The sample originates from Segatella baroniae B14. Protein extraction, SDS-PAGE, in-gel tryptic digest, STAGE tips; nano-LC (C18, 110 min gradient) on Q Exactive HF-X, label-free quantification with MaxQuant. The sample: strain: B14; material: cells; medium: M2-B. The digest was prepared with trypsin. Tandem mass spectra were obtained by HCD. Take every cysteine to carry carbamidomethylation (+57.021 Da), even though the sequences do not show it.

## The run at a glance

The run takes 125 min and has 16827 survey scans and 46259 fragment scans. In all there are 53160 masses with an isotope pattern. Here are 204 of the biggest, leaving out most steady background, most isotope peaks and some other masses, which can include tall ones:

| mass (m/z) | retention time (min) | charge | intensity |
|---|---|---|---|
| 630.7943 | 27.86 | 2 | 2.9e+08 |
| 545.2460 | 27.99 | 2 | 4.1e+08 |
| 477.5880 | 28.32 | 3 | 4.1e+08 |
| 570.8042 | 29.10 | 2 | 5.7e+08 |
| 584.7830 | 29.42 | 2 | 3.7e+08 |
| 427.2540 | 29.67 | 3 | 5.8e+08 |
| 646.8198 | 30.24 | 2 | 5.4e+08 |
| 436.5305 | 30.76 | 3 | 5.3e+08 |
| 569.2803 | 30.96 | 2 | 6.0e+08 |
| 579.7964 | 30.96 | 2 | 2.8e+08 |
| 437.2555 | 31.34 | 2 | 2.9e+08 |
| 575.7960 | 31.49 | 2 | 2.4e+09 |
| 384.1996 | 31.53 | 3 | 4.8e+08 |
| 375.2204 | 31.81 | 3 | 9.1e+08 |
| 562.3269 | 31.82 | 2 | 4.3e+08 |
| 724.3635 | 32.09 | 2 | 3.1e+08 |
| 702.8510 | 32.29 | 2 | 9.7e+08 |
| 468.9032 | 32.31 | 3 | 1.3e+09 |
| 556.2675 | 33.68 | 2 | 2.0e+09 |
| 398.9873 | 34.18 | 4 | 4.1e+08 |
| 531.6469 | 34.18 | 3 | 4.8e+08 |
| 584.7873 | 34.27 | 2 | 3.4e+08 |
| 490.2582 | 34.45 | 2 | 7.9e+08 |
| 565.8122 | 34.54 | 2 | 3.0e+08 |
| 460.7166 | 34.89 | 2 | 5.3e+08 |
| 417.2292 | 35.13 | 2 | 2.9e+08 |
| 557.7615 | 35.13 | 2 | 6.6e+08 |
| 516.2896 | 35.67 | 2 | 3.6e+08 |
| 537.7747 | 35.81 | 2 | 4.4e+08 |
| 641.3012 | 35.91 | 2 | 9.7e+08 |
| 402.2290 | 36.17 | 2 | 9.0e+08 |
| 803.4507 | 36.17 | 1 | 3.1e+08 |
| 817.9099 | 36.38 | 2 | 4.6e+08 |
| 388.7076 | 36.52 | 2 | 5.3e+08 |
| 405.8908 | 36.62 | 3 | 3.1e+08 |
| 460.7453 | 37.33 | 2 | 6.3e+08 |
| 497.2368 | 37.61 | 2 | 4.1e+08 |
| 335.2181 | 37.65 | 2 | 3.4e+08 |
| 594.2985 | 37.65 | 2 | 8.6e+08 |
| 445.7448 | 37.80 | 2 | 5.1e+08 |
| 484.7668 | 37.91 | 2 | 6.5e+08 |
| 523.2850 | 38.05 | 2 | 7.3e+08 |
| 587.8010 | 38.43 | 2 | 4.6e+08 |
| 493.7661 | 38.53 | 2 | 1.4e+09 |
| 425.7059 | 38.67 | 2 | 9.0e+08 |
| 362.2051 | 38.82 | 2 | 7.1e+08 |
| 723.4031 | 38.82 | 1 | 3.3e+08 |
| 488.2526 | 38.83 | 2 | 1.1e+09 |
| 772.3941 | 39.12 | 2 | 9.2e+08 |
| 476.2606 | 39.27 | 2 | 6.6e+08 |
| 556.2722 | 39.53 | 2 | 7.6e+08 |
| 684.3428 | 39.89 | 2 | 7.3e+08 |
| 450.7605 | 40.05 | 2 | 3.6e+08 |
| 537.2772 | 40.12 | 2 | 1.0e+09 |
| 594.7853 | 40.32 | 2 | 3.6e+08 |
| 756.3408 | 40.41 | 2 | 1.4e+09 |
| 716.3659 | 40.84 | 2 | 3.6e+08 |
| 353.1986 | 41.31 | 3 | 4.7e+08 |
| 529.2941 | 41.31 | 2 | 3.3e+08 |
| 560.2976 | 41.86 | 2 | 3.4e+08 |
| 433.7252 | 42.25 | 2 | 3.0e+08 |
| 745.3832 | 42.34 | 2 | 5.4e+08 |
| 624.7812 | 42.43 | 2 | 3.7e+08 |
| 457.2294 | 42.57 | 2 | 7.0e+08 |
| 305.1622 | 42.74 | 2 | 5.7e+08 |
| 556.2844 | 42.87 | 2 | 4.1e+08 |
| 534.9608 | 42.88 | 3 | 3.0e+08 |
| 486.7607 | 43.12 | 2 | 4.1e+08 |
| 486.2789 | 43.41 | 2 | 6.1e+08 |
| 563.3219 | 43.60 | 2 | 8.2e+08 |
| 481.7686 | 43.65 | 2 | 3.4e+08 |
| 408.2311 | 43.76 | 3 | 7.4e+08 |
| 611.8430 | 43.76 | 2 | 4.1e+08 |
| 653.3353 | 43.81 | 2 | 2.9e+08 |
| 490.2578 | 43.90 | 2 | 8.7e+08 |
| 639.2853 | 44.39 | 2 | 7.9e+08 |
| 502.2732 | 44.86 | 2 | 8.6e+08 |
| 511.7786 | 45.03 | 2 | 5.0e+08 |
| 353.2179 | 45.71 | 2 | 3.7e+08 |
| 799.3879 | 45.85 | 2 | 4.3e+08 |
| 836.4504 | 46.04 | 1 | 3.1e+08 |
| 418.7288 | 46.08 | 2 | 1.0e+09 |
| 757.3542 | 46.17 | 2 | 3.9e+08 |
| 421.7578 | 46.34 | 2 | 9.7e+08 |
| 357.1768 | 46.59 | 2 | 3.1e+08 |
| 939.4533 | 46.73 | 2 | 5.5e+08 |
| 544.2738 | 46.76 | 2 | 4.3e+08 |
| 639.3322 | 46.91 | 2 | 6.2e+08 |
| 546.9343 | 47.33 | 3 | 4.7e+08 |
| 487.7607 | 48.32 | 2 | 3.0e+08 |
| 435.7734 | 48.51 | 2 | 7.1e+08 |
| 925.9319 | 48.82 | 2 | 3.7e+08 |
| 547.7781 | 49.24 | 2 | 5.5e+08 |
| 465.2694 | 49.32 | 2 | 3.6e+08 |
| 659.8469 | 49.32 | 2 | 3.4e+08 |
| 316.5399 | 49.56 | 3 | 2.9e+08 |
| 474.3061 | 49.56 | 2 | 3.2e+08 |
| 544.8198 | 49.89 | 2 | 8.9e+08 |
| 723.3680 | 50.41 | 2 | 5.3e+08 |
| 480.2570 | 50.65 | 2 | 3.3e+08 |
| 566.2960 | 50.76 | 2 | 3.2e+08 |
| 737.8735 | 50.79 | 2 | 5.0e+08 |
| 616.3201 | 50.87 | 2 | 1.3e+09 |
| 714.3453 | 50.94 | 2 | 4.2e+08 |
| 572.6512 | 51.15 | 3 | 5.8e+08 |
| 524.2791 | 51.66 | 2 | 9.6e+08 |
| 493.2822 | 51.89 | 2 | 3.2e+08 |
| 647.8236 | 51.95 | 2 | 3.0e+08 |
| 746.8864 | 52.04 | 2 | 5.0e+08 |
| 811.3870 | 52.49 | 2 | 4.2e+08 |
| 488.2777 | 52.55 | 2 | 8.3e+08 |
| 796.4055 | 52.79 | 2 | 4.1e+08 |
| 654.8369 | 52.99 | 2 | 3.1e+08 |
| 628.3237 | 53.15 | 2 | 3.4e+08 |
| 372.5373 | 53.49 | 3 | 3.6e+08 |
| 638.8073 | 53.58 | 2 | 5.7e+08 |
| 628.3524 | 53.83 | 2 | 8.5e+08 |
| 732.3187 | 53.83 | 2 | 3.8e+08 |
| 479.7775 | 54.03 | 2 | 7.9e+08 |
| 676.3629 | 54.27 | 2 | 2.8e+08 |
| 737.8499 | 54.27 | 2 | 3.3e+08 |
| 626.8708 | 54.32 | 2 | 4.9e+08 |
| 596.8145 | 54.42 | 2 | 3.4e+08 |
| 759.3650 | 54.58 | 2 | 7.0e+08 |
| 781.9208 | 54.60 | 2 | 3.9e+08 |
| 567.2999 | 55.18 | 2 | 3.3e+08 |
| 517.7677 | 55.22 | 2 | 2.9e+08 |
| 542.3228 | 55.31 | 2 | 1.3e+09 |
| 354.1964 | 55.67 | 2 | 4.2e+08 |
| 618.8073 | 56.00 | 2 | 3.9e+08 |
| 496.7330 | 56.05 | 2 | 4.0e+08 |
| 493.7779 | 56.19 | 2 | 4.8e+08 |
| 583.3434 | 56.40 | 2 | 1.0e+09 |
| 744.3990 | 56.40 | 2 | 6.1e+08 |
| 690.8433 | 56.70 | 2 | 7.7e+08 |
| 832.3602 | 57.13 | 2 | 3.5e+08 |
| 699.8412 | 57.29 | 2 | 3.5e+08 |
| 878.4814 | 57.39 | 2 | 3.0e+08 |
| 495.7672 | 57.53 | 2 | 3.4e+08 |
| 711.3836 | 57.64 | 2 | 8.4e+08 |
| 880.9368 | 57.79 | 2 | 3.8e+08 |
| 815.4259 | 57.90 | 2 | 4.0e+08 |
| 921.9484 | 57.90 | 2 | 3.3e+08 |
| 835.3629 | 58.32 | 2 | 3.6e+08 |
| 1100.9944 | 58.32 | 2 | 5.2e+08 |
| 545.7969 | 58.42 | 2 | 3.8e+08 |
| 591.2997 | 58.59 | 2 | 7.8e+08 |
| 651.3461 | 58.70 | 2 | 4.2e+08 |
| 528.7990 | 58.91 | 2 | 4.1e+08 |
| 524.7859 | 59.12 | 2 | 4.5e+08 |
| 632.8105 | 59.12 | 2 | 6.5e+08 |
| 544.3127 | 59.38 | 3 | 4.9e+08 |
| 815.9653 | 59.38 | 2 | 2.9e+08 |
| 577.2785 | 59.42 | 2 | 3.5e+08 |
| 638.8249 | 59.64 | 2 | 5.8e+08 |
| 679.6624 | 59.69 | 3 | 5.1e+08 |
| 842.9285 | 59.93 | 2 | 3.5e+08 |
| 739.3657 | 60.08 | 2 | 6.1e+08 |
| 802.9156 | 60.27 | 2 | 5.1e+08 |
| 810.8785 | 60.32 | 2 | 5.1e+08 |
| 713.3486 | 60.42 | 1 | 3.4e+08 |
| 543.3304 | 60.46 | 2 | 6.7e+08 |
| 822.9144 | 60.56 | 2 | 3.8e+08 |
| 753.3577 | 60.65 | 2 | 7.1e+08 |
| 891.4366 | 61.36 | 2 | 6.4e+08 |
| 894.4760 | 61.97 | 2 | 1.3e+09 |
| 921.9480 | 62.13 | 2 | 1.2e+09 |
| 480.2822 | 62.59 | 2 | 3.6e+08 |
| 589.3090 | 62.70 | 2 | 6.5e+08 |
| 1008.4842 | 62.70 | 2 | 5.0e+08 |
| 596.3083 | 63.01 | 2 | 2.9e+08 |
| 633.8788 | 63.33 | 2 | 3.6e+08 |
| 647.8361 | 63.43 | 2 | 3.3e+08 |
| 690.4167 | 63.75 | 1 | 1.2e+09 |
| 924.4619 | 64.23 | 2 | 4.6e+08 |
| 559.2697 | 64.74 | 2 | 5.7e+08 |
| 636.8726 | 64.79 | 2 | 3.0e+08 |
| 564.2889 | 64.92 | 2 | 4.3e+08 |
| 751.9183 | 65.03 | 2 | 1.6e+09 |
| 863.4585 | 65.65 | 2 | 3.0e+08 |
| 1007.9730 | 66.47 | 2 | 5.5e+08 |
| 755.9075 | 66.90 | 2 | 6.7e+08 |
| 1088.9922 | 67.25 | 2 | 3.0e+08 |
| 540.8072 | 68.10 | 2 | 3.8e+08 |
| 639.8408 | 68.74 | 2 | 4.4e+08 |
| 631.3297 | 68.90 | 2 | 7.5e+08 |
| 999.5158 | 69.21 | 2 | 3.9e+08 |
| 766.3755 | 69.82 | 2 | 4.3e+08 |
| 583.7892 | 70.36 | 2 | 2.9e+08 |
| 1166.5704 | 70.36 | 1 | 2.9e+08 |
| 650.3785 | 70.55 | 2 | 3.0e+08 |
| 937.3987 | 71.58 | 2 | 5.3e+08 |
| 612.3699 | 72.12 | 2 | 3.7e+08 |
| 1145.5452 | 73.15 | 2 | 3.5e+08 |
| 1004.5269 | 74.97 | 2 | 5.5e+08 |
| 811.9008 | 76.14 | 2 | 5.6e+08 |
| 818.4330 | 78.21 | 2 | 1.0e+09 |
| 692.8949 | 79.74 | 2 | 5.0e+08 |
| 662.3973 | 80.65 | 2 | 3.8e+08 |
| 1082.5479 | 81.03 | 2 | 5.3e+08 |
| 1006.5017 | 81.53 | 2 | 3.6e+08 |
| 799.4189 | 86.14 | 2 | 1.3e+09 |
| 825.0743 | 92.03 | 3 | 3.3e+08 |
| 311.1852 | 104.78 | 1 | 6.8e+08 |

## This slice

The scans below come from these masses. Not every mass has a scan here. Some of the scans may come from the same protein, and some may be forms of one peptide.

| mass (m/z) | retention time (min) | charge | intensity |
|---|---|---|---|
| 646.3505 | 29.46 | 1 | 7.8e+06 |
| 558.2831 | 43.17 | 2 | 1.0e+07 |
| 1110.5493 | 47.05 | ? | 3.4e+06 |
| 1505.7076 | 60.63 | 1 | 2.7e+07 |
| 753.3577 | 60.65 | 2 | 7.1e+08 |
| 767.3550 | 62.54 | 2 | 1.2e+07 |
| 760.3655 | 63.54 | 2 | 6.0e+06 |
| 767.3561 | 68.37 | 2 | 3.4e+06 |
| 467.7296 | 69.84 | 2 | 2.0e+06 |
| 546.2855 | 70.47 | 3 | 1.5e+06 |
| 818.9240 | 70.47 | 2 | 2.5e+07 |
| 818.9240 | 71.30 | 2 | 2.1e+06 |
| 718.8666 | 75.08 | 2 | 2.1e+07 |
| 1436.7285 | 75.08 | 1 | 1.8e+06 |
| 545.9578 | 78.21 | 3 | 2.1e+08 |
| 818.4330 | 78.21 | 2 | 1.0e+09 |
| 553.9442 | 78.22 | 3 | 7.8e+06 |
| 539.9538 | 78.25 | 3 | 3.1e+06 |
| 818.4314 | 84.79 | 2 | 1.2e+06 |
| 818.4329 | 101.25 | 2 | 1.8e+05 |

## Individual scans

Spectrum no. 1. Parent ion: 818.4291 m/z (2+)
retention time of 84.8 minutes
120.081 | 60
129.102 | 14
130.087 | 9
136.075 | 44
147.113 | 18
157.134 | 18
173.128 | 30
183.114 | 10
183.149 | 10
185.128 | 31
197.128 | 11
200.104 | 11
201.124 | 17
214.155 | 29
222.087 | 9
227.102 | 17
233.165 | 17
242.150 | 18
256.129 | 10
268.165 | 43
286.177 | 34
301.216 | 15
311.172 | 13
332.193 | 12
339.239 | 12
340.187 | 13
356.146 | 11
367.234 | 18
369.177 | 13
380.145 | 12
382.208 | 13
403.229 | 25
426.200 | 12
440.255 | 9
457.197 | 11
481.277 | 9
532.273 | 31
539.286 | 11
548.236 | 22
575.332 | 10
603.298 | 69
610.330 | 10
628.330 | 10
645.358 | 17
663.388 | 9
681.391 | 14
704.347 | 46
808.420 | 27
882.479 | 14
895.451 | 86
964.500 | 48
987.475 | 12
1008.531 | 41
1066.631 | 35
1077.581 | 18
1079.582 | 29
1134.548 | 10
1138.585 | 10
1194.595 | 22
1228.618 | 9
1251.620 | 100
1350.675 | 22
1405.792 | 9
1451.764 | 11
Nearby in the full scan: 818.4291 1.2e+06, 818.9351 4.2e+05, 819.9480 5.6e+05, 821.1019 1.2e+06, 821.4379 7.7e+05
Proposed peptide: IATVGDAISYIEANAK - 99%
Protein: Acyl carrier protein (acpP, D8DXQ0, Segatella baroniae)
Assignments: y1-H2O = 129.102 | y1-NH3 = 130.087 | imm Y = 136.075 | y1 = 147.113 | a2 = 157.134 | b2 = 185.128 | y2-NH3 = 201.124 | b3-H2O = 268.165 | b3 = 286.177 | y3 = 332.193 | b4-H2O = 367.234 | y4 = 403.229 | y5 = 532.273 | b6-H2O = 539.286 | b7 = 628.330 | y6 = 645.358 | y7 = 808.420 | y8 = 895.451 | y9 = 1008.531 | y10 = 1079.582 | y11 = 1194.595 | y12 = 1251.620 | y13 = 1350.675

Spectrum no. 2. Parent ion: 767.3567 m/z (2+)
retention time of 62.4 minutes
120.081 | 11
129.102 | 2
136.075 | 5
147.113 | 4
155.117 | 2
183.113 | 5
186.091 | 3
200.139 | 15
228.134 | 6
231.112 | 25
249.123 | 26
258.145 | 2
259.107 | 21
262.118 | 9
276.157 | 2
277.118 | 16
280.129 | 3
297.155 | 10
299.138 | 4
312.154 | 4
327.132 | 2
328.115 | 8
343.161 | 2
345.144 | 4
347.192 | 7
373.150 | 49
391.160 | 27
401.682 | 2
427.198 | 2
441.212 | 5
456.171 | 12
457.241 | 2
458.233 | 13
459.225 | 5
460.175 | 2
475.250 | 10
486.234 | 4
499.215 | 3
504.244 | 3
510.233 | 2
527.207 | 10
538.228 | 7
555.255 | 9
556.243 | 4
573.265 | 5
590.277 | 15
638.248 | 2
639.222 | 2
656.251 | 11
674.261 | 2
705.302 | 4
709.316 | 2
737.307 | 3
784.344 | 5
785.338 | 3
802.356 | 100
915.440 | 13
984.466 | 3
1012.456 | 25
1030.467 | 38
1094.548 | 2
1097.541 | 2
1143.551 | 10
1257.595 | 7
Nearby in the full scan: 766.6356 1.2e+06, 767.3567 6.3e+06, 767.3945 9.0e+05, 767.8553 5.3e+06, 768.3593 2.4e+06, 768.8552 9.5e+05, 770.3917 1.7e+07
Proposed peptide: EFNIS(fo)IPDDQAEK - 90%
Protein: Acyl carrier protein (acpP, D8DXQ0, Segatella baroniae)
Assignments: imm F = 120.081 | y1-H2O = 129.102 | y1 = 147.113 | NI-CO internal = 200.139 | NI internal = 228.134 | a2 = 249.123 | y2-H2O = 258.145 | b2-H2O = 259.107 | FN internal = 262.118 | y2 = 276.157 | b2 = 277.118 | PDD internal = 328.115 | NIS(fo) internal = 343.161 | y3 = 347.192 | b3-H2O = 373.150 | b3 = 391.160 | y7(2+) = 401.682 | PDDQ internal = 456.171 | y4-H2O = 457.241 | y4 = 475.250 | b4-H2O = 486.234 | b4 = 504.244 | PDDQA internal = 527.207 | y5 = 590.277 | PDDQAE internal = 656.251 | y6 = 705.302 | y7-H2O = 784.344 | y7 = 802.356 | y8 = 915.440 | y9-H2O = 1012.456 | y9 = 1030.467 | y10 = 1143.551 | y11 = 1257.595

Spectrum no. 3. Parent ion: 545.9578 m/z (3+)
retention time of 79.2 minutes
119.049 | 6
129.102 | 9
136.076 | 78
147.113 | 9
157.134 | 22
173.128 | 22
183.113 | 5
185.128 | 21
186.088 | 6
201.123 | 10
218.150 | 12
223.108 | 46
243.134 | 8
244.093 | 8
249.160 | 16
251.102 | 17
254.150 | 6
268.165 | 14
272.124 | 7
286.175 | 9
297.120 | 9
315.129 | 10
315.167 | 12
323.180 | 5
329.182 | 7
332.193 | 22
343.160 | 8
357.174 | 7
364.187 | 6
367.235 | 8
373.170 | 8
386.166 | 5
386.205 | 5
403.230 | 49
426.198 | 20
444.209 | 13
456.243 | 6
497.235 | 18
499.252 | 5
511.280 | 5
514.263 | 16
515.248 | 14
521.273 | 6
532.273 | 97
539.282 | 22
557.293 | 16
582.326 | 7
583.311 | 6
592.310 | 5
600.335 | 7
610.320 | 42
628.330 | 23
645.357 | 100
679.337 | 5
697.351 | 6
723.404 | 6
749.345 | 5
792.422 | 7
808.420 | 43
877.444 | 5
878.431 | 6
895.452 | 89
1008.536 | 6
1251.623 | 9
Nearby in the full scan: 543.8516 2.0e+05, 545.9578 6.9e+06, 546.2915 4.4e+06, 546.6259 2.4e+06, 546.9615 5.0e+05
Same neutral mass as scan 1, at another charge, but 6 min earlier. Shared peaks include that scan's y3, y4, y5, y6, y7, y8, y9 and y12.
Proposed peptide: IATVGDAISYIEANAK - 99%
Protein: Acyl carrier protein (acpP, D8DXQ0, Segatella baroniae)
Assignments: y1-H2O = 129.102 | imm Y = 136.076 | y1 = 147.113 | a2 = 157.134 | b2 = 185.128 | AN internal = 186.088 | y2-NH3 = 201.123 | y2 = 218.150 | SY-CO internal = 223.108 | IE internal = 243.134 | GDA internal = 244.093 | SY internal = 251.102 | b3-H2O = 268.165 | VGD internal = 272.124 | b3 = 286.175 | EAN-H2O internal = 297.120 | EAN internal = 315.129 | y3-NH3 = 315.167 | y6(2+) = 323.180 | ATVG internal = 329.182 | y3 = 332.193 | VGDA internal = 343.160 | GDAI internal = 357.174 | ISY internal = 364.187 | b4-H2O = 367.235 | TVGD internal = 373.170 | EANA internal = 386.166 | y4-NH3 = 386.205 | y4 = 403.230 | y5-H2O = 514.263 | y5-NH3 = 515.248 | y5 = 532.273 | b6-H2O = 539.282 | b6 = 557.293 | a7 = 600.335 | b7-H2O = 610.320 | b7 = 628.330 | y6 = 645.357 | b8-H2O = 723.404 | y7 = 808.420 | y8-H2O = 877.444 | y8-NH3 = 878.431 | y8 = 895.452 | y9 = 1008.536 | y12 = 1251.623

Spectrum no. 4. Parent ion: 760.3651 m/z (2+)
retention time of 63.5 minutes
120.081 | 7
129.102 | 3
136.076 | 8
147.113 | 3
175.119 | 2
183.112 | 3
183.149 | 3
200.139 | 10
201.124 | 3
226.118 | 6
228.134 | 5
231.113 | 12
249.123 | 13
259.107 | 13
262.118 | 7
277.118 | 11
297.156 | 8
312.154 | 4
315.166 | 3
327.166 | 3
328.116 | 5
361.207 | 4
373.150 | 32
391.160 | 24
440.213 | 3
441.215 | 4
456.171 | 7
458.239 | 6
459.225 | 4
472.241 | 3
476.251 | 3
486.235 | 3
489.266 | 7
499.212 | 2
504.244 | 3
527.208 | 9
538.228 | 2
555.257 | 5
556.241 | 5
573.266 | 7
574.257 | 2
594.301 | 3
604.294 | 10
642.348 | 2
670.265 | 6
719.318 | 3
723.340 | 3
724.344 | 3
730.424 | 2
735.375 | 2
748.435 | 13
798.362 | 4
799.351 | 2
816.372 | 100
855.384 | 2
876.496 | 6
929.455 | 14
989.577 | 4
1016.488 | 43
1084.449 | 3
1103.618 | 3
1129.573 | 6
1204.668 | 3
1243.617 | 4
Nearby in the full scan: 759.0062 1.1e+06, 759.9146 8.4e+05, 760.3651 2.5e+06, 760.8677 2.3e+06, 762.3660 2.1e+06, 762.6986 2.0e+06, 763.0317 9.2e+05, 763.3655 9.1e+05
Against scan 2, this peptide measures about 13.98 Da lighter. Recurring here: that scan's b2, b3, b4 and y1. Moved by the same mass: scan 2's y9 to 1016.488, y10 to 1129.573, y11 to 1243.617.
Proposed peptide: EFNISIPDDQAE(me)K - 90%
Protein: Acyl carrier protein (acpP, D8DXQ0, Segatella baroniae)
Assignments: imm F = 120.081 | y1-H2O = 129.102 | y1 = 147.113 | IS-H2O internal = 183.112 | NI-CO internal = 200.139 | IS internal = 201.124 | NI internal = 228.134 | a2 = 249.123 | b2-H2O = 259.107 | FN internal = 262.118 | b2 = 277.118 | NIS-H2O internal = 297.156 | NIS internal = 315.166 | PDD internal = 328.116 | y3 = 361.207 | b3-H2O = 373.150 | b3 = 391.160 | PDDQ internal = 456.171 | y4-NH3 = 472.241 | a4 = 476.251 | b4-H2O = 486.235 | y4 = 489.266 | b4 = 504.244 | PDDQA internal = 527.208 | b5-H2O = 573.266 | y5 = 604.294 | PDDQAE(me) internal = 670.265 | y6 = 719.318 | y7-H2O = 798.362 | y7-NH3 = 799.351 | y7 = 816.372 | y8 = 929.455 | y9 = 1016.488 | y10 = 1129.573 | y11 = 1243.617

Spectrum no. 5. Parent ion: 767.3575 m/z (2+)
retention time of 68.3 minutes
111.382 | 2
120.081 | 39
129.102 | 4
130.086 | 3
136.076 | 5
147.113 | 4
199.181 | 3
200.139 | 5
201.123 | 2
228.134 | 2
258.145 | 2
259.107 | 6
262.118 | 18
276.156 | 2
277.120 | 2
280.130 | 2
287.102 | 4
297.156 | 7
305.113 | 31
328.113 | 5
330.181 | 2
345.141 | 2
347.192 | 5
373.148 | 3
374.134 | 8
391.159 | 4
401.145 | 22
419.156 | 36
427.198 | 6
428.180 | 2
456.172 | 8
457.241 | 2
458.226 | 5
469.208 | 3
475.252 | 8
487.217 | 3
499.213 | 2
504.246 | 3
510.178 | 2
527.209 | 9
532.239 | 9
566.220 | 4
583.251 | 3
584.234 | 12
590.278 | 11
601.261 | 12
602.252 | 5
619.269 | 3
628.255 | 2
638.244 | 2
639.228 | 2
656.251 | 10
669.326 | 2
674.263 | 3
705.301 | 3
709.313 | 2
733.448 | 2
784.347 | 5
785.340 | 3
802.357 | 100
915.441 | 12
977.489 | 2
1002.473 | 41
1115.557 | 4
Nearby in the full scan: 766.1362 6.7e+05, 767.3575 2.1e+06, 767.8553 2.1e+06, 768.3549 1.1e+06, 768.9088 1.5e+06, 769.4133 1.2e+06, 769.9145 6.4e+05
Same precursor as scan 2, but 6 min later. A modification may sit on another residue here, which would move the fragments between the two sites. Shared peaks include that scan's y1, y2, y3, y4, y5, y6, y7 and y8.
Proposed peptide: (fo)-EFNISIPDDQAEK - 85%
Protein: Acyl carrier protein (acpP, D8DXQ0, Segatella baroniae)
Assignments: imm F = 120.081 | y1-H2O = 129.102 | y1-NH3 = 130.086 | y1 = 147.113 | NI-CO internal = 200.139 | IS internal = 201.123 | NI internal = 228.134 | y2-H2O = 258.145 | FN internal = 262.118 | y2 = 276.156 | a2 = 277.120 | b2-H2O = 287.102 | b2 = 305.113 | PDD internal = 328.113 | y3 = 347.192 | a3 = 391.159 | b3-H2O = 401.145 | b3 = 419.156 | PDDQ internal = 456.172 | y4-H2O = 457.241 | y8(2+) = 458.226 | y4 = 475.252 | a4 = 504.246 | PDDQA internal = 527.209 | b4 = 532.239 | y5 = 590.278 | b5-H2O = 601.261 | b5 = 619.269 | PDDQAE internal = 656.251 | y6 = 705.301 | y7-H2O = 784.347 | y7 = 802.357 | y8 = 915.441 | y9 = 1002.473 | y10 = 1115.557

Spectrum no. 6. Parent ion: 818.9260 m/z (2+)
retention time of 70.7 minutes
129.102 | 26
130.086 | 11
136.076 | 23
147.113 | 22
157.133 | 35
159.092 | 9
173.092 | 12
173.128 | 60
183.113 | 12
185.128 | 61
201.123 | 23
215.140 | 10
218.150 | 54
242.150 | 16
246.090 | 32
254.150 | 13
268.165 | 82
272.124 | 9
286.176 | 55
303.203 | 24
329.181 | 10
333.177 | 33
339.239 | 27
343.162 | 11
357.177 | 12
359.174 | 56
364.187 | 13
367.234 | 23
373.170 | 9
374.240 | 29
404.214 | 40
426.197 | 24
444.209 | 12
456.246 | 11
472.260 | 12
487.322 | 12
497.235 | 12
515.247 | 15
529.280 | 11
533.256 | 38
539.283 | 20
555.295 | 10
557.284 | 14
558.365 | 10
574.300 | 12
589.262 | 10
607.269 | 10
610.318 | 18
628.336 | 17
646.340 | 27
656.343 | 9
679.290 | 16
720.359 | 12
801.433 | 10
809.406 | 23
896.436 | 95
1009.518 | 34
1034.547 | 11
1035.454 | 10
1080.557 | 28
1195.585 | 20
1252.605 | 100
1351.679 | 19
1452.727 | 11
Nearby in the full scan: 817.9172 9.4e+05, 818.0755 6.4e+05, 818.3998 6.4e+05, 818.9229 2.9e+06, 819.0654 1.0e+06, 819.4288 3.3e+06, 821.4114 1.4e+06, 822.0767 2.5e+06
Compared with scan 3, the neutral mass is about 0.99 Da heavier. Recurring here: scan 3's b2, b3, y1 and y2. Moved by the same mass: that scan's y3 to 333.177, y4 to 404.214, y5 to 533.256, y6 to 646.340, y7 to 809.406.
Proposed peptide: IATVGDAISYIEAN(deam)AK - 99%
Protein: Acyl carrier protein (acpP, D8DXQ0, Segatella baroniae)
Assignments: y1-H2O = 129.102 | y1-NH3 = 130.086 | imm Y = 136.076 | y1 = 147.113 | a2 = 157.133 | AT internal = 173.092 | b2 = 185.128 | y2-NH3 = 201.123 | y2 = 218.150 | b3-H2O = 268.165 | VGD internal = 272.124 | b3 = 286.176 | ATVG internal = 329.181 | y3 = 333.177 | VGDA internal = 343.162 | GDAI internal = 357.177 | ISY internal = 364.187 | b4-H2O = 367.234 | TVGD internal = 373.170 | y4 = 404.214 | y5-H2O = 515.247 | y5 = 533.256 | b6-H2O = 539.283 | b7-H2O = 610.318 | y6 = 646.340 | y7 = 809.406 | y8 = 896.436 | y9 = 1009.518 | y10 = 1080.557 | y11 = 1195.585 | y12 = 1252.605 | y13 = 1351.679 | y14 = 1452.727

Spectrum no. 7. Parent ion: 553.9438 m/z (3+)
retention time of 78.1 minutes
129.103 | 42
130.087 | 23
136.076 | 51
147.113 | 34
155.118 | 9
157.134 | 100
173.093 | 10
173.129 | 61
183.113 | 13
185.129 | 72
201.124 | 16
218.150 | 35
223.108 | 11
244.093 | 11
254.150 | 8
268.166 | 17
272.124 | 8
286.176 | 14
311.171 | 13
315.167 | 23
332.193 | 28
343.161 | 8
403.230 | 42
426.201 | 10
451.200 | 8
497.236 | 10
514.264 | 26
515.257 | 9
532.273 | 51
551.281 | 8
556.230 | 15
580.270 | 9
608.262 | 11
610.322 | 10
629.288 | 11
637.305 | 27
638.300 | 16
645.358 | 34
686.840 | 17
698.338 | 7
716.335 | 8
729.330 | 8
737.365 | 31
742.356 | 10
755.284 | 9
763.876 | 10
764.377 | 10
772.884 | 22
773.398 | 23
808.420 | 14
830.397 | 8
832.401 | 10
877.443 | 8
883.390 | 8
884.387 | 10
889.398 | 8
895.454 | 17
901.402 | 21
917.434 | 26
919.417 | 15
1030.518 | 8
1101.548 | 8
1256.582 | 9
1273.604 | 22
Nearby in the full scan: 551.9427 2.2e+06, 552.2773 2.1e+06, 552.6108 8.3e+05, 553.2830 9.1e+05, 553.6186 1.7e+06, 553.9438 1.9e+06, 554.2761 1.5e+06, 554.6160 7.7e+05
Proposed peptide: none found

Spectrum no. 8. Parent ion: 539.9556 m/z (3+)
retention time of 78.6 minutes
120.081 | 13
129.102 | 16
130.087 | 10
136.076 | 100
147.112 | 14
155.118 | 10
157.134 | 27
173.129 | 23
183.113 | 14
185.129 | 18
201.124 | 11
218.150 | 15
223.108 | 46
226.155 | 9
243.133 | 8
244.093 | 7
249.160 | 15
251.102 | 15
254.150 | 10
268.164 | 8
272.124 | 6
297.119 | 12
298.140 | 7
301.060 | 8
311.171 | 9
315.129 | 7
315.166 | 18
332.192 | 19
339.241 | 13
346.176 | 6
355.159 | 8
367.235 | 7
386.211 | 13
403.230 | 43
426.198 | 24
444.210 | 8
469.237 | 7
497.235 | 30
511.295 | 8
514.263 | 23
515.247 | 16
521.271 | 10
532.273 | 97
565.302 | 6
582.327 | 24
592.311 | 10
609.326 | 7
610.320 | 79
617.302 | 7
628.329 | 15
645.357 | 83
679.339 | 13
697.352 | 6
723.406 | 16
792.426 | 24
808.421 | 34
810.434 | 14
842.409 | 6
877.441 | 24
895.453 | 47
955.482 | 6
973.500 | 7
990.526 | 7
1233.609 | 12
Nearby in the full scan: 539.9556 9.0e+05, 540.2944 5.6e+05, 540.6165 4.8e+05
Relative to scan 1, this peptide measures about 18.00 Da lighter. Shared peaks include scan 1's b2, y1, y3, y4, y5, y6, y7 and y8. Shifted by that mass: that scan's b7 to 610.320, y12 to 1233.609.
Proposed peptide: IATVGD(-h2o)AISYIEANAK - 70% / IAT(-h2o)VGDAISYIEANAK - 20%
The doubt is over which residue is modified.
Protein: Acyl carrier protein (acpP, D8DXQ0, Segatella baroniae)
Assignments (top candidate): y1-H2O = 129.102 | y1-NH3 = 130.087 | imm Y = 136.076 | y1 = 147.112 | a2 = 157.134 | b2 = 185.129 | y2-NH3 = 201.124 | y2 = 218.150 | SY-CO internal = 223.108 | IE internal = 243.133 | SY internal = 251.102 | b3-H2O = 268.164 | EAN-H2O internal = 297.119 | EAN internal = 315.129 | y3-NH3 = 315.166 | y3 = 332.192 | TVGD(-h2o) internal = 355.159 | b4-H2O = 367.235 | y4 = 403.230 | y5-H2O = 514.263 | y5-NH3 = 515.247 | b6-H2O = 521.271 | y5 = 532.273 | a7 = 582.327 | b7-H2O = 592.311 | b7 = 610.320 | y6-NH3 = 628.329 | y6 = 645.357 | b8 = 723.406 | b9-H2O = 792.426 | y7 = 808.421 | b9 = 810.434 | y8-H2O = 877.441 | y8 = 895.453 | b10-H2O = 955.482 | b10 = 973.500 | y9-H2O = 990.526 | y12 = 1233.609

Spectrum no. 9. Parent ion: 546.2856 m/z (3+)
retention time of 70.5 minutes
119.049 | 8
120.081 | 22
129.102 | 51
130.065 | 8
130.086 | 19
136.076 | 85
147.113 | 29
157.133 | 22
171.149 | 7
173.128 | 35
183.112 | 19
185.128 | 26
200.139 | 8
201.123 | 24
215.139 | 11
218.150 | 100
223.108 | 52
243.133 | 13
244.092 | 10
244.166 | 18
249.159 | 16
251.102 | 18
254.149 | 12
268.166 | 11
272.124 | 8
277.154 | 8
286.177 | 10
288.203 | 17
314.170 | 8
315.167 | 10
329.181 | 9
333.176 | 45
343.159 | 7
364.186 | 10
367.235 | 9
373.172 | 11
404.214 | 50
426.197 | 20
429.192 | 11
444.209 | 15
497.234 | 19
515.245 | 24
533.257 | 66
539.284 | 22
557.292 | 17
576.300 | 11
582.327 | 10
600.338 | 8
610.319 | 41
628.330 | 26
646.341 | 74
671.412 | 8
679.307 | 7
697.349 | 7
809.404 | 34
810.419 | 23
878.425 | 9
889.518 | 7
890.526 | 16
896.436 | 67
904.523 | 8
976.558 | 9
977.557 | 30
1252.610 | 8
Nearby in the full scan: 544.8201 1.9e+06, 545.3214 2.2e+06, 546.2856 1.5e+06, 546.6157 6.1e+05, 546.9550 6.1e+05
The same neutral mass as scan 6, at another charge and at about the same time. Recurring here: scan 6's y2, y3, y4, y5, y6, y7, y8 and y12.
Proposed peptide: IATVGDAISYIEAN(deam)AK - 99%
Protein: Acyl carrier protein (acpP, D8DXQ0, Segatella baroniae)
Assignments: y1-H2O = 129.102 | y1-NH3 = 130.086 | imm Y = 136.076 | y1 = 147.113 | a2 = 157.133 | b2 = 185.128 | y2-H2O = 200.139 | y2-NH3 = 201.123 | IE-CO internal = 215.139 | y2 = 218.150 | SY-CO internal = 223.108 | IE internal = 243.133 | GDA internal = 244.092 | YI-CO internal = 249.159 | SY internal = 251.102 | b3-H2O = 268.166 | VGD internal = 272.124 | YI internal = 277.154 | b3 = 286.177 | IEA internal = 314.170 | y3-H2O = 315.167 | ATVG internal = 329.181 | y3 = 333.176 | VGDA internal = 343.159 | ISY internal = 364.186 | b4-H2O = 367.235 | TVGD internal = 373.172 | y4 = 404.214 | y5-H2O = 515.245 | y5 = 533.257 | b6-H2O = 539.284 | b6 = 557.292 | a7 = 600.338 | b7-H2O = 610.319 | b7 = 628.330 | y6 = 646.341 | y7 = 809.404 | y8-H2O = 878.425 | y8 = 896.436 | y12 = 1252.610

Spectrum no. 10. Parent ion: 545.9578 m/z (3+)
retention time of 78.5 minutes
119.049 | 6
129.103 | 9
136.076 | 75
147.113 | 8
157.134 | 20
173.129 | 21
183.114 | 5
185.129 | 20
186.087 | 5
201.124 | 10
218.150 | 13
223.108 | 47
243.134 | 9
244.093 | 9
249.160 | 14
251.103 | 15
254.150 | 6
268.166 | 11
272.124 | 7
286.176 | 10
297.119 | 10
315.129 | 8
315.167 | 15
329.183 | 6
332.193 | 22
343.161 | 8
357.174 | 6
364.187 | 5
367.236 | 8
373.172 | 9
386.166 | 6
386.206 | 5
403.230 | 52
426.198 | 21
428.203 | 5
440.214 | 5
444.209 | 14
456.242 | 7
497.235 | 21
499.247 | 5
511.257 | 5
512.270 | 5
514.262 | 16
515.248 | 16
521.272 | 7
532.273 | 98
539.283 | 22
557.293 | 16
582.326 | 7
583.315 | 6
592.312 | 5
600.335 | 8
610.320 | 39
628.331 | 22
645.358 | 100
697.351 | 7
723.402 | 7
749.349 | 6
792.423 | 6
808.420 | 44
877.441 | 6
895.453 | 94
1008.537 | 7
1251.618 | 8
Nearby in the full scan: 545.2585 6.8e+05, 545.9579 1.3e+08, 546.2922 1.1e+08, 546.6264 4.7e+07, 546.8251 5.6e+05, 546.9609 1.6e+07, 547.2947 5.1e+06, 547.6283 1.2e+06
The same precursor as scan 3. Shared peaks include scan 3's y3, y4, y5, y6, y7, y8, y9 and y12.
Proposed peptide: IATVGDAISYIEANAK - 99%
Protein: Acyl carrier protein (acpP, D8DXQ0, Segatella baroniae)
Assignments: y1-H2O = 129.103 | imm Y = 136.076 | y1 = 147.113 | a2 = 157.134 | b2 = 185.129 | AN internal = 186.087 | y2-NH3 = 201.124 | y2 = 218.150 | SY-CO internal = 223.108 | IE internal = 243.134 | GDA internal = 244.093 | SY internal = 251.103 | b3-H2O = 268.166 | VGD internal = 272.124 | b3 = 286.176 | EAN-H2O internal = 297.119 | EAN internal = 315.129 | y3-NH3 = 315.167 | ATVG internal = 329.183 | y3 = 332.193 | VGDA internal = 343.161 | GDAI internal = 357.174 | ISY internal = 364.187 | b4-H2O = 367.236 | TVGD internal = 373.172 | EANA internal = 386.166 | y4-NH3 = 386.206 | y4 = 403.230 | y5-H2O = 514.262 | y5-NH3 = 515.248 | y5 = 532.273 | b6-H2O = 539.283 | b6 = 557.293 | a7 = 600.335 | b7-H2O = 610.320 | b7 = 628.331 | y6 = 645.358 | b8-H2O = 723.402 | y7 = 808.420 | y8-H2O = 877.441 | y8 = 895.453 | y9 = 1008.537 | y12 = 1251.618

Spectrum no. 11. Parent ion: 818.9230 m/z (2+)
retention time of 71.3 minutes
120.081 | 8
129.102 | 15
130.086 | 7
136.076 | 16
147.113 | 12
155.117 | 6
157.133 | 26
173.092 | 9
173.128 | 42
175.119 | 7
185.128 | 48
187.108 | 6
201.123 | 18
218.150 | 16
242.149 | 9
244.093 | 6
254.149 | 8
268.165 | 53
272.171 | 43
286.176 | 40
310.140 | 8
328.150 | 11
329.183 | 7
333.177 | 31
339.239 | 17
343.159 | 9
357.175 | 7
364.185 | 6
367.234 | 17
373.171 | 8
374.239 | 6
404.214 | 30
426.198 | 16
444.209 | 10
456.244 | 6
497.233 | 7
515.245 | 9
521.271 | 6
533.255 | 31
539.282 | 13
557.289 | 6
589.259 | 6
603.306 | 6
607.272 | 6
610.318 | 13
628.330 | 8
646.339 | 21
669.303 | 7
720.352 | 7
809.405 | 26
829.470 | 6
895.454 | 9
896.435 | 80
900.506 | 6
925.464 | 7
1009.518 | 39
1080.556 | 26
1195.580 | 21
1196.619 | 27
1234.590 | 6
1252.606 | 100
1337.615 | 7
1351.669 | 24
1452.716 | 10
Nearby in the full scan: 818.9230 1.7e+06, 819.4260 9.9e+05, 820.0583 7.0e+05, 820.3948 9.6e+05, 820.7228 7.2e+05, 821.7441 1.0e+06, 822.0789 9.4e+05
The same neutral mass as scan 9, at another charge. The peaks in common include scan 9's y2, y3, y4, y5, y6, y7, y8 and y12.
Proposed peptide: IATVGDAISYIEAN(deam)AK - 99%
Protein: Acyl carrier protein (acpP, D8DXQ0, Segatella baroniae)
Assignments: y1-H2O = 129.102 | y1-NH3 = 130.086 | imm Y = 136.076 | y1 = 147.113 | a2 = 157.133 | AT internal = 173.092 | b2 = 185.128 | y2-NH3 = 201.123 | y2 = 218.150 | GDA internal = 244.093 | b3-H2O = 268.165 | b3 = 286.176 | ATVG internal = 329.183 | y3 = 333.177 | VGDA internal = 343.159 | GDAI internal = 357.175 | ISY internal = 364.185 | b4-H2O = 367.234 | TVGD internal = 373.171 | y4 = 404.214 | y5-H2O = 515.245 | y5 = 533.255 | b6-H2O = 539.282 | b6 = 557.289 | b7-H2O = 610.318 | b7 = 628.330 | y6 = 646.339 | y7 = 809.405 | y8 = 896.435 | y9 = 1009.518 | y10 = 1080.556 | y11 = 1195.580 | y12-H2O = 1234.590 | y12 = 1252.606 | y13 = 1351.669 | y14 = 1452.716

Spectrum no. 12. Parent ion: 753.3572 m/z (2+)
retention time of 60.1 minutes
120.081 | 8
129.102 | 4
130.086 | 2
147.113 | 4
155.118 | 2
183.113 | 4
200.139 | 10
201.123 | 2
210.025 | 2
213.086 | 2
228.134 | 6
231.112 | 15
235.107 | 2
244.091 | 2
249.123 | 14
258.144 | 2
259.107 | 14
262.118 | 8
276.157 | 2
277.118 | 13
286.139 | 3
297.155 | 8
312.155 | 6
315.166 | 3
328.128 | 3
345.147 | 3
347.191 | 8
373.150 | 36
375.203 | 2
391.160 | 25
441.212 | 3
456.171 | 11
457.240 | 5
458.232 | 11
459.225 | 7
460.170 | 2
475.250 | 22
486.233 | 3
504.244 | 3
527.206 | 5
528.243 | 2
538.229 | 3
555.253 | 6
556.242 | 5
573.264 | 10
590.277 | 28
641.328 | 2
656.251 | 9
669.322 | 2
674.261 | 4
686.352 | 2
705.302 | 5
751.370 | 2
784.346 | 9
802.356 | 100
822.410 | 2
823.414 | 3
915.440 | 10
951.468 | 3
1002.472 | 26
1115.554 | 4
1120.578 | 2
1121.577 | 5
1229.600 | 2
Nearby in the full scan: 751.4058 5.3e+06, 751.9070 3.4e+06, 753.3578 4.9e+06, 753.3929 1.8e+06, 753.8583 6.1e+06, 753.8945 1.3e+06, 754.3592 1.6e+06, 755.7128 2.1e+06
Relative to scan 4, this peptide measures about 14.02 Da lighter. The peaks in common include scan 4's b2, b3, b4 and y1. Moved by the same mass: scan 4's y3 to 347.191, y4 to 475.250, y5 to 590.277, y6 to 705.302, y7 to 802.356.
Proposed peptide: EFNISIPDDQAEK - 99%
Protein: Acyl carrier protein (acpP, D8DXQ0, Segatella baroniae)
Assignments: imm F = 120.081 | y1-H2O = 129.102 | y1-NH3 = 130.086 | y1 = 147.113 | IS-H2O internal = 183.113 | NI-CO internal = 200.139 | IS internal = 201.123 | PD internal = 213.086 | NI internal = 228.134 | DQ internal = 244.091 | a2 = 249.123 | y2-H2O = 258.144 | b2-H2O = 259.107 | FN internal = 262.118 | y2 = 276.157 | b2 = 277.118 | NIS-H2O internal = 297.155 | NIS internal = 315.166 | y3 = 347.191 | b3-H2O = 373.150 | FNI internal = 375.203 | b3 = 391.160 | PDDQ internal = 456.171 | y4-H2O = 457.240 | y4 = 475.250 | b4-H2O = 486.233 | b4 = 504.244 | PDDQA internal = 527.206 | b5-H2O = 573.264 | y5 = 590.277 | PDDQAE internal = 656.251 | b6-H2O = 686.352 | y6 = 705.302 | y7-H2O = 784.346 | y7 = 802.356 | y8 = 915.440 | y9 = 1002.472 | y10 = 1115.554 | y11 = 1229.600

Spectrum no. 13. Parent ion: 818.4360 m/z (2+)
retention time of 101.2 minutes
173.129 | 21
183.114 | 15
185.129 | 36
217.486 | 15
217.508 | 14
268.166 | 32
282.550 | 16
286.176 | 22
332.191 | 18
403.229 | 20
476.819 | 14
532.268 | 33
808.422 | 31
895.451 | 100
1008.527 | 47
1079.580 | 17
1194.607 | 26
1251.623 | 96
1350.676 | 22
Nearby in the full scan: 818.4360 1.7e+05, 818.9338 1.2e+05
The same neutral mass as scan 3, in a different charge state, but 22 min later. Shared peaks include scan 3's b3, y3, y4, y5, y7, y8, y9 and y12.
Proposed peptide: IATVGDAISYIEANAK - 99%
Protein: Acyl carrier protein (acpP, D8DXQ0, Segatella baroniae)
Assignments: b2 = 185.129 | b3-H2O = 268.166 | b3 = 286.176 | y3 = 332.191 | y4 = 403.229 | y5 = 532.268 | y7 = 808.422 | y8 = 895.451 | y9 = 1008.527 | y10 = 1079.580 | y11 = 1194.607 | y12 = 1251.623 | y13 = 1350.676

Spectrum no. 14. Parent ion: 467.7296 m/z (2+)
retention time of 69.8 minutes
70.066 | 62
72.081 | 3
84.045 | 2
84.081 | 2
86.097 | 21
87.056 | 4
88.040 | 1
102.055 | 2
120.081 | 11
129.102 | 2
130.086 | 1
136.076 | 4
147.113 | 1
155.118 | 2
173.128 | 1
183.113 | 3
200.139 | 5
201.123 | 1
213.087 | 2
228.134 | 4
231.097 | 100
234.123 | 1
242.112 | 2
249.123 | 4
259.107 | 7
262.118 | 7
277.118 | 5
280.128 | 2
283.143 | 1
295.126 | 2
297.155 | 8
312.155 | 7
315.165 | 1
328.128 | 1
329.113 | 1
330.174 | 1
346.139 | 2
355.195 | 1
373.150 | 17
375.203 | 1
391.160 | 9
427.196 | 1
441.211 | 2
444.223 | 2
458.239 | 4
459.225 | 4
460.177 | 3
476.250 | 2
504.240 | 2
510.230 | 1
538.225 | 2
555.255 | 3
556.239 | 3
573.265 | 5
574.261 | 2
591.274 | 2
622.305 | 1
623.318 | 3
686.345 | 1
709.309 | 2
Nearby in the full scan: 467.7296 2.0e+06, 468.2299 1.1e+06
Relative to scan 12, this peptide measures about 571.26 Da lighter. The peaks in common include scan 12's b2, b3 and b4. Moved by the same mass: that scan's y7 to 231.097 (y2 here).
Proposed peptide: EFNISIPD - 95%
Protein: Acyl carrier protein (acpP, D8DXQ0, Segatella baroniae)
Assignments: imm P = 70.066 | imm E-H2O = 84.045 | imm L/I = 86.097 | imm N = 87.056 | imm D = 88.040 | a1 = 102.055 | imm F = 120.081 | IS-CO internal = 173.128 | IS-H2O internal = 183.113 | NI-CO internal = 200.139 | IS internal = 201.123 | y2-H2O = 213.087 | NI internal = 228.134 | y2 = 231.097 | FN-CO internal = 234.123 | a2 = 249.123 | b2-H2O = 259.107 | FN internal = 262.118 | b2 = 277.118 | NIS-H2O internal = 297.155 | NIS internal = 315.165 | b3-H2O = 373.150 | FNI internal = 375.203 | b3 = 391.160 | a4 = 476.250 | b4 = 504.240 | b5-H2O = 573.265 | b5 = 591.274 | b6-H2O = 686.345

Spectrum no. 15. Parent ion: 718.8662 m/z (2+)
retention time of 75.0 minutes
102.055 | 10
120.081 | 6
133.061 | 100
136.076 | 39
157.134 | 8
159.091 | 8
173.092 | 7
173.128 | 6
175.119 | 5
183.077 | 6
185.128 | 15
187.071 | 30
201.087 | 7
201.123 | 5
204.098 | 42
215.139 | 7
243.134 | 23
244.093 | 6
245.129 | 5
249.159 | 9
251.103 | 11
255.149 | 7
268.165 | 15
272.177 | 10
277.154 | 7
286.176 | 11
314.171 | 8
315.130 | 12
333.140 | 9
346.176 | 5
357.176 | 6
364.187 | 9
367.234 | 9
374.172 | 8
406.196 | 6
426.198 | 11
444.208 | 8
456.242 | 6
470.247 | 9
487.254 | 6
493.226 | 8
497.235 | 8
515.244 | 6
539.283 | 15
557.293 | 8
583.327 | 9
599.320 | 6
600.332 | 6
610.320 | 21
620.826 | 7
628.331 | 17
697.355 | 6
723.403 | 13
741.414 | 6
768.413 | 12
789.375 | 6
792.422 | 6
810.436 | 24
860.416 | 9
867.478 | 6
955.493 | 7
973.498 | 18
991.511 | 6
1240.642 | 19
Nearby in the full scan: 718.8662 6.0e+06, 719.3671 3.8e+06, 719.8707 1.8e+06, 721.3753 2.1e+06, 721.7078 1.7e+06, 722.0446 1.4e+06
Compared with scan 1, this peptide measures about 199.13 Da lighter. Recurring here: that scan's b2, b3 and b7. Shifted by that mass: scan 1's y4 to 204.098 (y2 here), y5 to 333.140 (y3 here).
Proposed peptide: IATVGDAISYIEAN - 99%
Protein: Acyl carrier protein (acpP, D8DXQ0, Segatella baroniae)
Assignments: imm E = 102.055 | y1 = 133.061 | imm Y = 136.076 | a2 = 157.134 | AT internal = 173.092 | TV-CO internal = 173.128 | EA-H2O internal = 183.077 | b2 = 185.128 | y2-NH3 = 187.071 | EA internal = 201.087 | TV internal = 201.123 | y2 = 204.098 | IE-CO internal = 215.139 | IE internal = 243.134 | GDA internal = 244.093 | YI-CO internal = 249.159 | SY internal = 251.103 | b3-H2O = 268.165 | YI internal = 277.154 | b3 = 286.176 | IEA internal = 314.171 | y3-H2O = 315.130 | y3 = 333.140 | ISY-H2O internal = 346.176 | GDAI internal = 357.176 | ISY internal = 364.187 | b4-H2O = 367.234 | YIE internal = 406.196 | SYIE internal = 493.226 | b6-H2O = 539.283 | b6 = 557.293 | a7 = 600.332 | b7-H2O = 610.320 | b7 = 628.331 | b8-H2O = 723.403 | b8 = 741.414 | b9-H2O = 810.436 | b10-H2O = 973.498 | b10 = 991.511

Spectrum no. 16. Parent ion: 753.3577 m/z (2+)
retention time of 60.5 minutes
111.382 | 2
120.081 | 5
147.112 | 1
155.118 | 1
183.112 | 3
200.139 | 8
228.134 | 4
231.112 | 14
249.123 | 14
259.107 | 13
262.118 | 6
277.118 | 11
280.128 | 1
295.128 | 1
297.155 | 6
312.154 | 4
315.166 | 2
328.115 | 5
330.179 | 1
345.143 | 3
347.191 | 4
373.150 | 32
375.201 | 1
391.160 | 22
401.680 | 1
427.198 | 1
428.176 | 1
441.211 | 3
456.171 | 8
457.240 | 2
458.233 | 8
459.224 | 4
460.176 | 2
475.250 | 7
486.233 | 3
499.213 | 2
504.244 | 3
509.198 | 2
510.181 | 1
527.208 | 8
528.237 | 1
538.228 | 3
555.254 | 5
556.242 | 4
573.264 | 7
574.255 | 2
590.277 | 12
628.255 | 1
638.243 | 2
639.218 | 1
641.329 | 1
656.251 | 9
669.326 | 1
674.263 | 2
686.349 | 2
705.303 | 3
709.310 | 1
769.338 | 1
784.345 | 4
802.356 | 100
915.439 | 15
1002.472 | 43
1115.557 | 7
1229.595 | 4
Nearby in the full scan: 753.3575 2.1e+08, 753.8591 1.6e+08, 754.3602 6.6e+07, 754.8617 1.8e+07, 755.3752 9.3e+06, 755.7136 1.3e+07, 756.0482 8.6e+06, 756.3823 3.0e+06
Same precursor as scan 12 and at about the same time. Shared peaks include scan 12's y4, y5, y6, y7, y8, y9, y10 and y11.
Proposed peptide: EFNISIPDDQAEK - 99%
Protein: Acyl carrier protein (acpP, D8DXQ0, Segatella baroniae)
Assignments: imm F = 120.081 | y1 = 147.112 | NI-CO internal = 200.139 | NI internal = 228.134 | a2 = 249.123 | b2-H2O = 259.107 | FN internal = 262.118 | b2 = 277.118 | NIS-H2O internal = 297.155 | NIS internal = 315.166 | PDD internal = 328.115 | y3 = 347.191 | b3-H2O = 373.150 | FNI internal = 375.201 | b3 = 391.160 | y7(2+) = 401.680 | PDDQ internal = 456.171 | y4-H2O = 457.240 | y4 = 475.250 | b4-H2O = 486.233 | b4 = 504.244 | PDDQA internal = 527.208 | b5-H2O = 573.264 | b5-NH3 = 574.255 | y5 = 590.277 | PDDQAE internal = 656.251 | b6-H2O = 686.349 | y6 = 705.303 | y7-H2O = 784.345 | y7 = 802.356 | y8 = 915.439 | y9 = 1002.472 | y10 = 1115.557 | y11 = 1229.595

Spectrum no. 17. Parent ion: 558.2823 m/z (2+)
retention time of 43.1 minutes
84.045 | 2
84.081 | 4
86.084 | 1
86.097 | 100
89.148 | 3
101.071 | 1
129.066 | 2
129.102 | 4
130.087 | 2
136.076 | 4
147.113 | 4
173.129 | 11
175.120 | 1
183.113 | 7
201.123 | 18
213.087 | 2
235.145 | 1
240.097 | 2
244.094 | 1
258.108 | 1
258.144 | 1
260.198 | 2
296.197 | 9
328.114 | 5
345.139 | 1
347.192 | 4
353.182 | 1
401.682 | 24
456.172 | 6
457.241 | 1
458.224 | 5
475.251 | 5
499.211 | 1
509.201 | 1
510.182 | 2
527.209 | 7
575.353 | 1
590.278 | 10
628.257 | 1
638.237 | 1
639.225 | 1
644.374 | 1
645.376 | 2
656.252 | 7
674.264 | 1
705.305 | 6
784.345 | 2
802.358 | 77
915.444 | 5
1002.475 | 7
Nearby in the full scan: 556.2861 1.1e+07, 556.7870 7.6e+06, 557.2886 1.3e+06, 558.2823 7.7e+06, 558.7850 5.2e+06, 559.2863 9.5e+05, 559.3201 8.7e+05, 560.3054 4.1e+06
Against scan 12, this peptide measures about 390.15 Da lighter. The peaks in common include that scan's y1, y3, y4, y5, y6, y7, y8 and y9.
Proposed peptide: ISIPDDQAEK - 99%
Protein: Acyl carrier protein (acpP, D8DXQ0, Segatella baroniae)
Assignments: imm E-H2O = 84.045 | imm K-NH3 = 84.081 | imm L/I = 86.097 | imm Q = 101.071 | y1-H2O = 129.102 | y1-NH3 = 130.087 | y1 = 147.113 | a2 = 173.129 | b2-H2O = 183.113 | b2 = 201.123 | PD internal = 213.087 | DQ internal = 244.094 | y2-H2O = 258.144 | b3-H2O = 296.197 | PDD internal = 328.114 | y3 = 347.192 | y7(2+) = 401.682 | PDDQ internal = 456.172 | y4-H2O = 457.241 | y8(2+) = 458.224 | y4 = 475.251 | PDDQA internal = 527.209 | y5 = 590.278 | PDDQAE internal = 656.252 | y6 = 705.305 | y7-H2O = 784.345 | y7 = 802.358 | y8 = 915.444 | y9 = 1002.475

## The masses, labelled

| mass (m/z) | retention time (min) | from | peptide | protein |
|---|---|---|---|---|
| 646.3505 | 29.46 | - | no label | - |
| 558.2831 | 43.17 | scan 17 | ISIPDDQAEK | acpP |
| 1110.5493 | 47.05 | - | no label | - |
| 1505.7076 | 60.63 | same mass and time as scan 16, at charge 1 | EFNISIPDDQAEK | acpP |
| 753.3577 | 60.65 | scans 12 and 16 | EFNISIPDDQAEK | acpP |
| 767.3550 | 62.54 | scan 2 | EFNIS(fo)IPDDQAEK | acpP |
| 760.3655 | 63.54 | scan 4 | EFNISIPDDQAE(me)K | acpP |
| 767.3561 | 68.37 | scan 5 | (fo)-EFNISIPDDQAEK | acpP |
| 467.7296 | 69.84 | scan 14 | EFNISIPD | acpP |
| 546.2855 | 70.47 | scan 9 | IATVGDAISYIEAN(deam)AK | acpP |
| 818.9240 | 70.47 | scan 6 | IATVGDAISYIEAN(deam)AK | acpP |
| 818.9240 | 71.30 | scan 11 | IATVGDAISYIEAN(deam)AK | acpP |
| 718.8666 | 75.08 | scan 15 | IATVGDAISYIEAN | acpP |
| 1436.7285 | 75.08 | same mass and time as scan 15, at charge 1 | IATVGDAISYIEAN | acpP |
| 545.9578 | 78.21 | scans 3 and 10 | IATVGDAISYIEANAK | acpP |
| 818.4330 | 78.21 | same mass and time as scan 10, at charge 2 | IATVGDAISYIEANAK | acpP |
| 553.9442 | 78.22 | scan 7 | no label | - |
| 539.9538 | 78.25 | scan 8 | IATVGD(-h2o)AISYIEANAK (site uncertain) | acpP |
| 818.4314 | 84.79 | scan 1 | IATVGDAISYIEANAK | acpP |
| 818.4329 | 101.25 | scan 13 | IATVGDAISYIEANAK | acpP |

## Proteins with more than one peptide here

- Scans 1, 2, 3, 4, 5, 6, 8, 9, 10, 11, 12, 13, 14, 15, 16 and 17: 5 peptides of Acyl carrier protein (acpP, D8DXQ0, Segatella baroniae). These scans cover residues 50-78 of its 78 residues.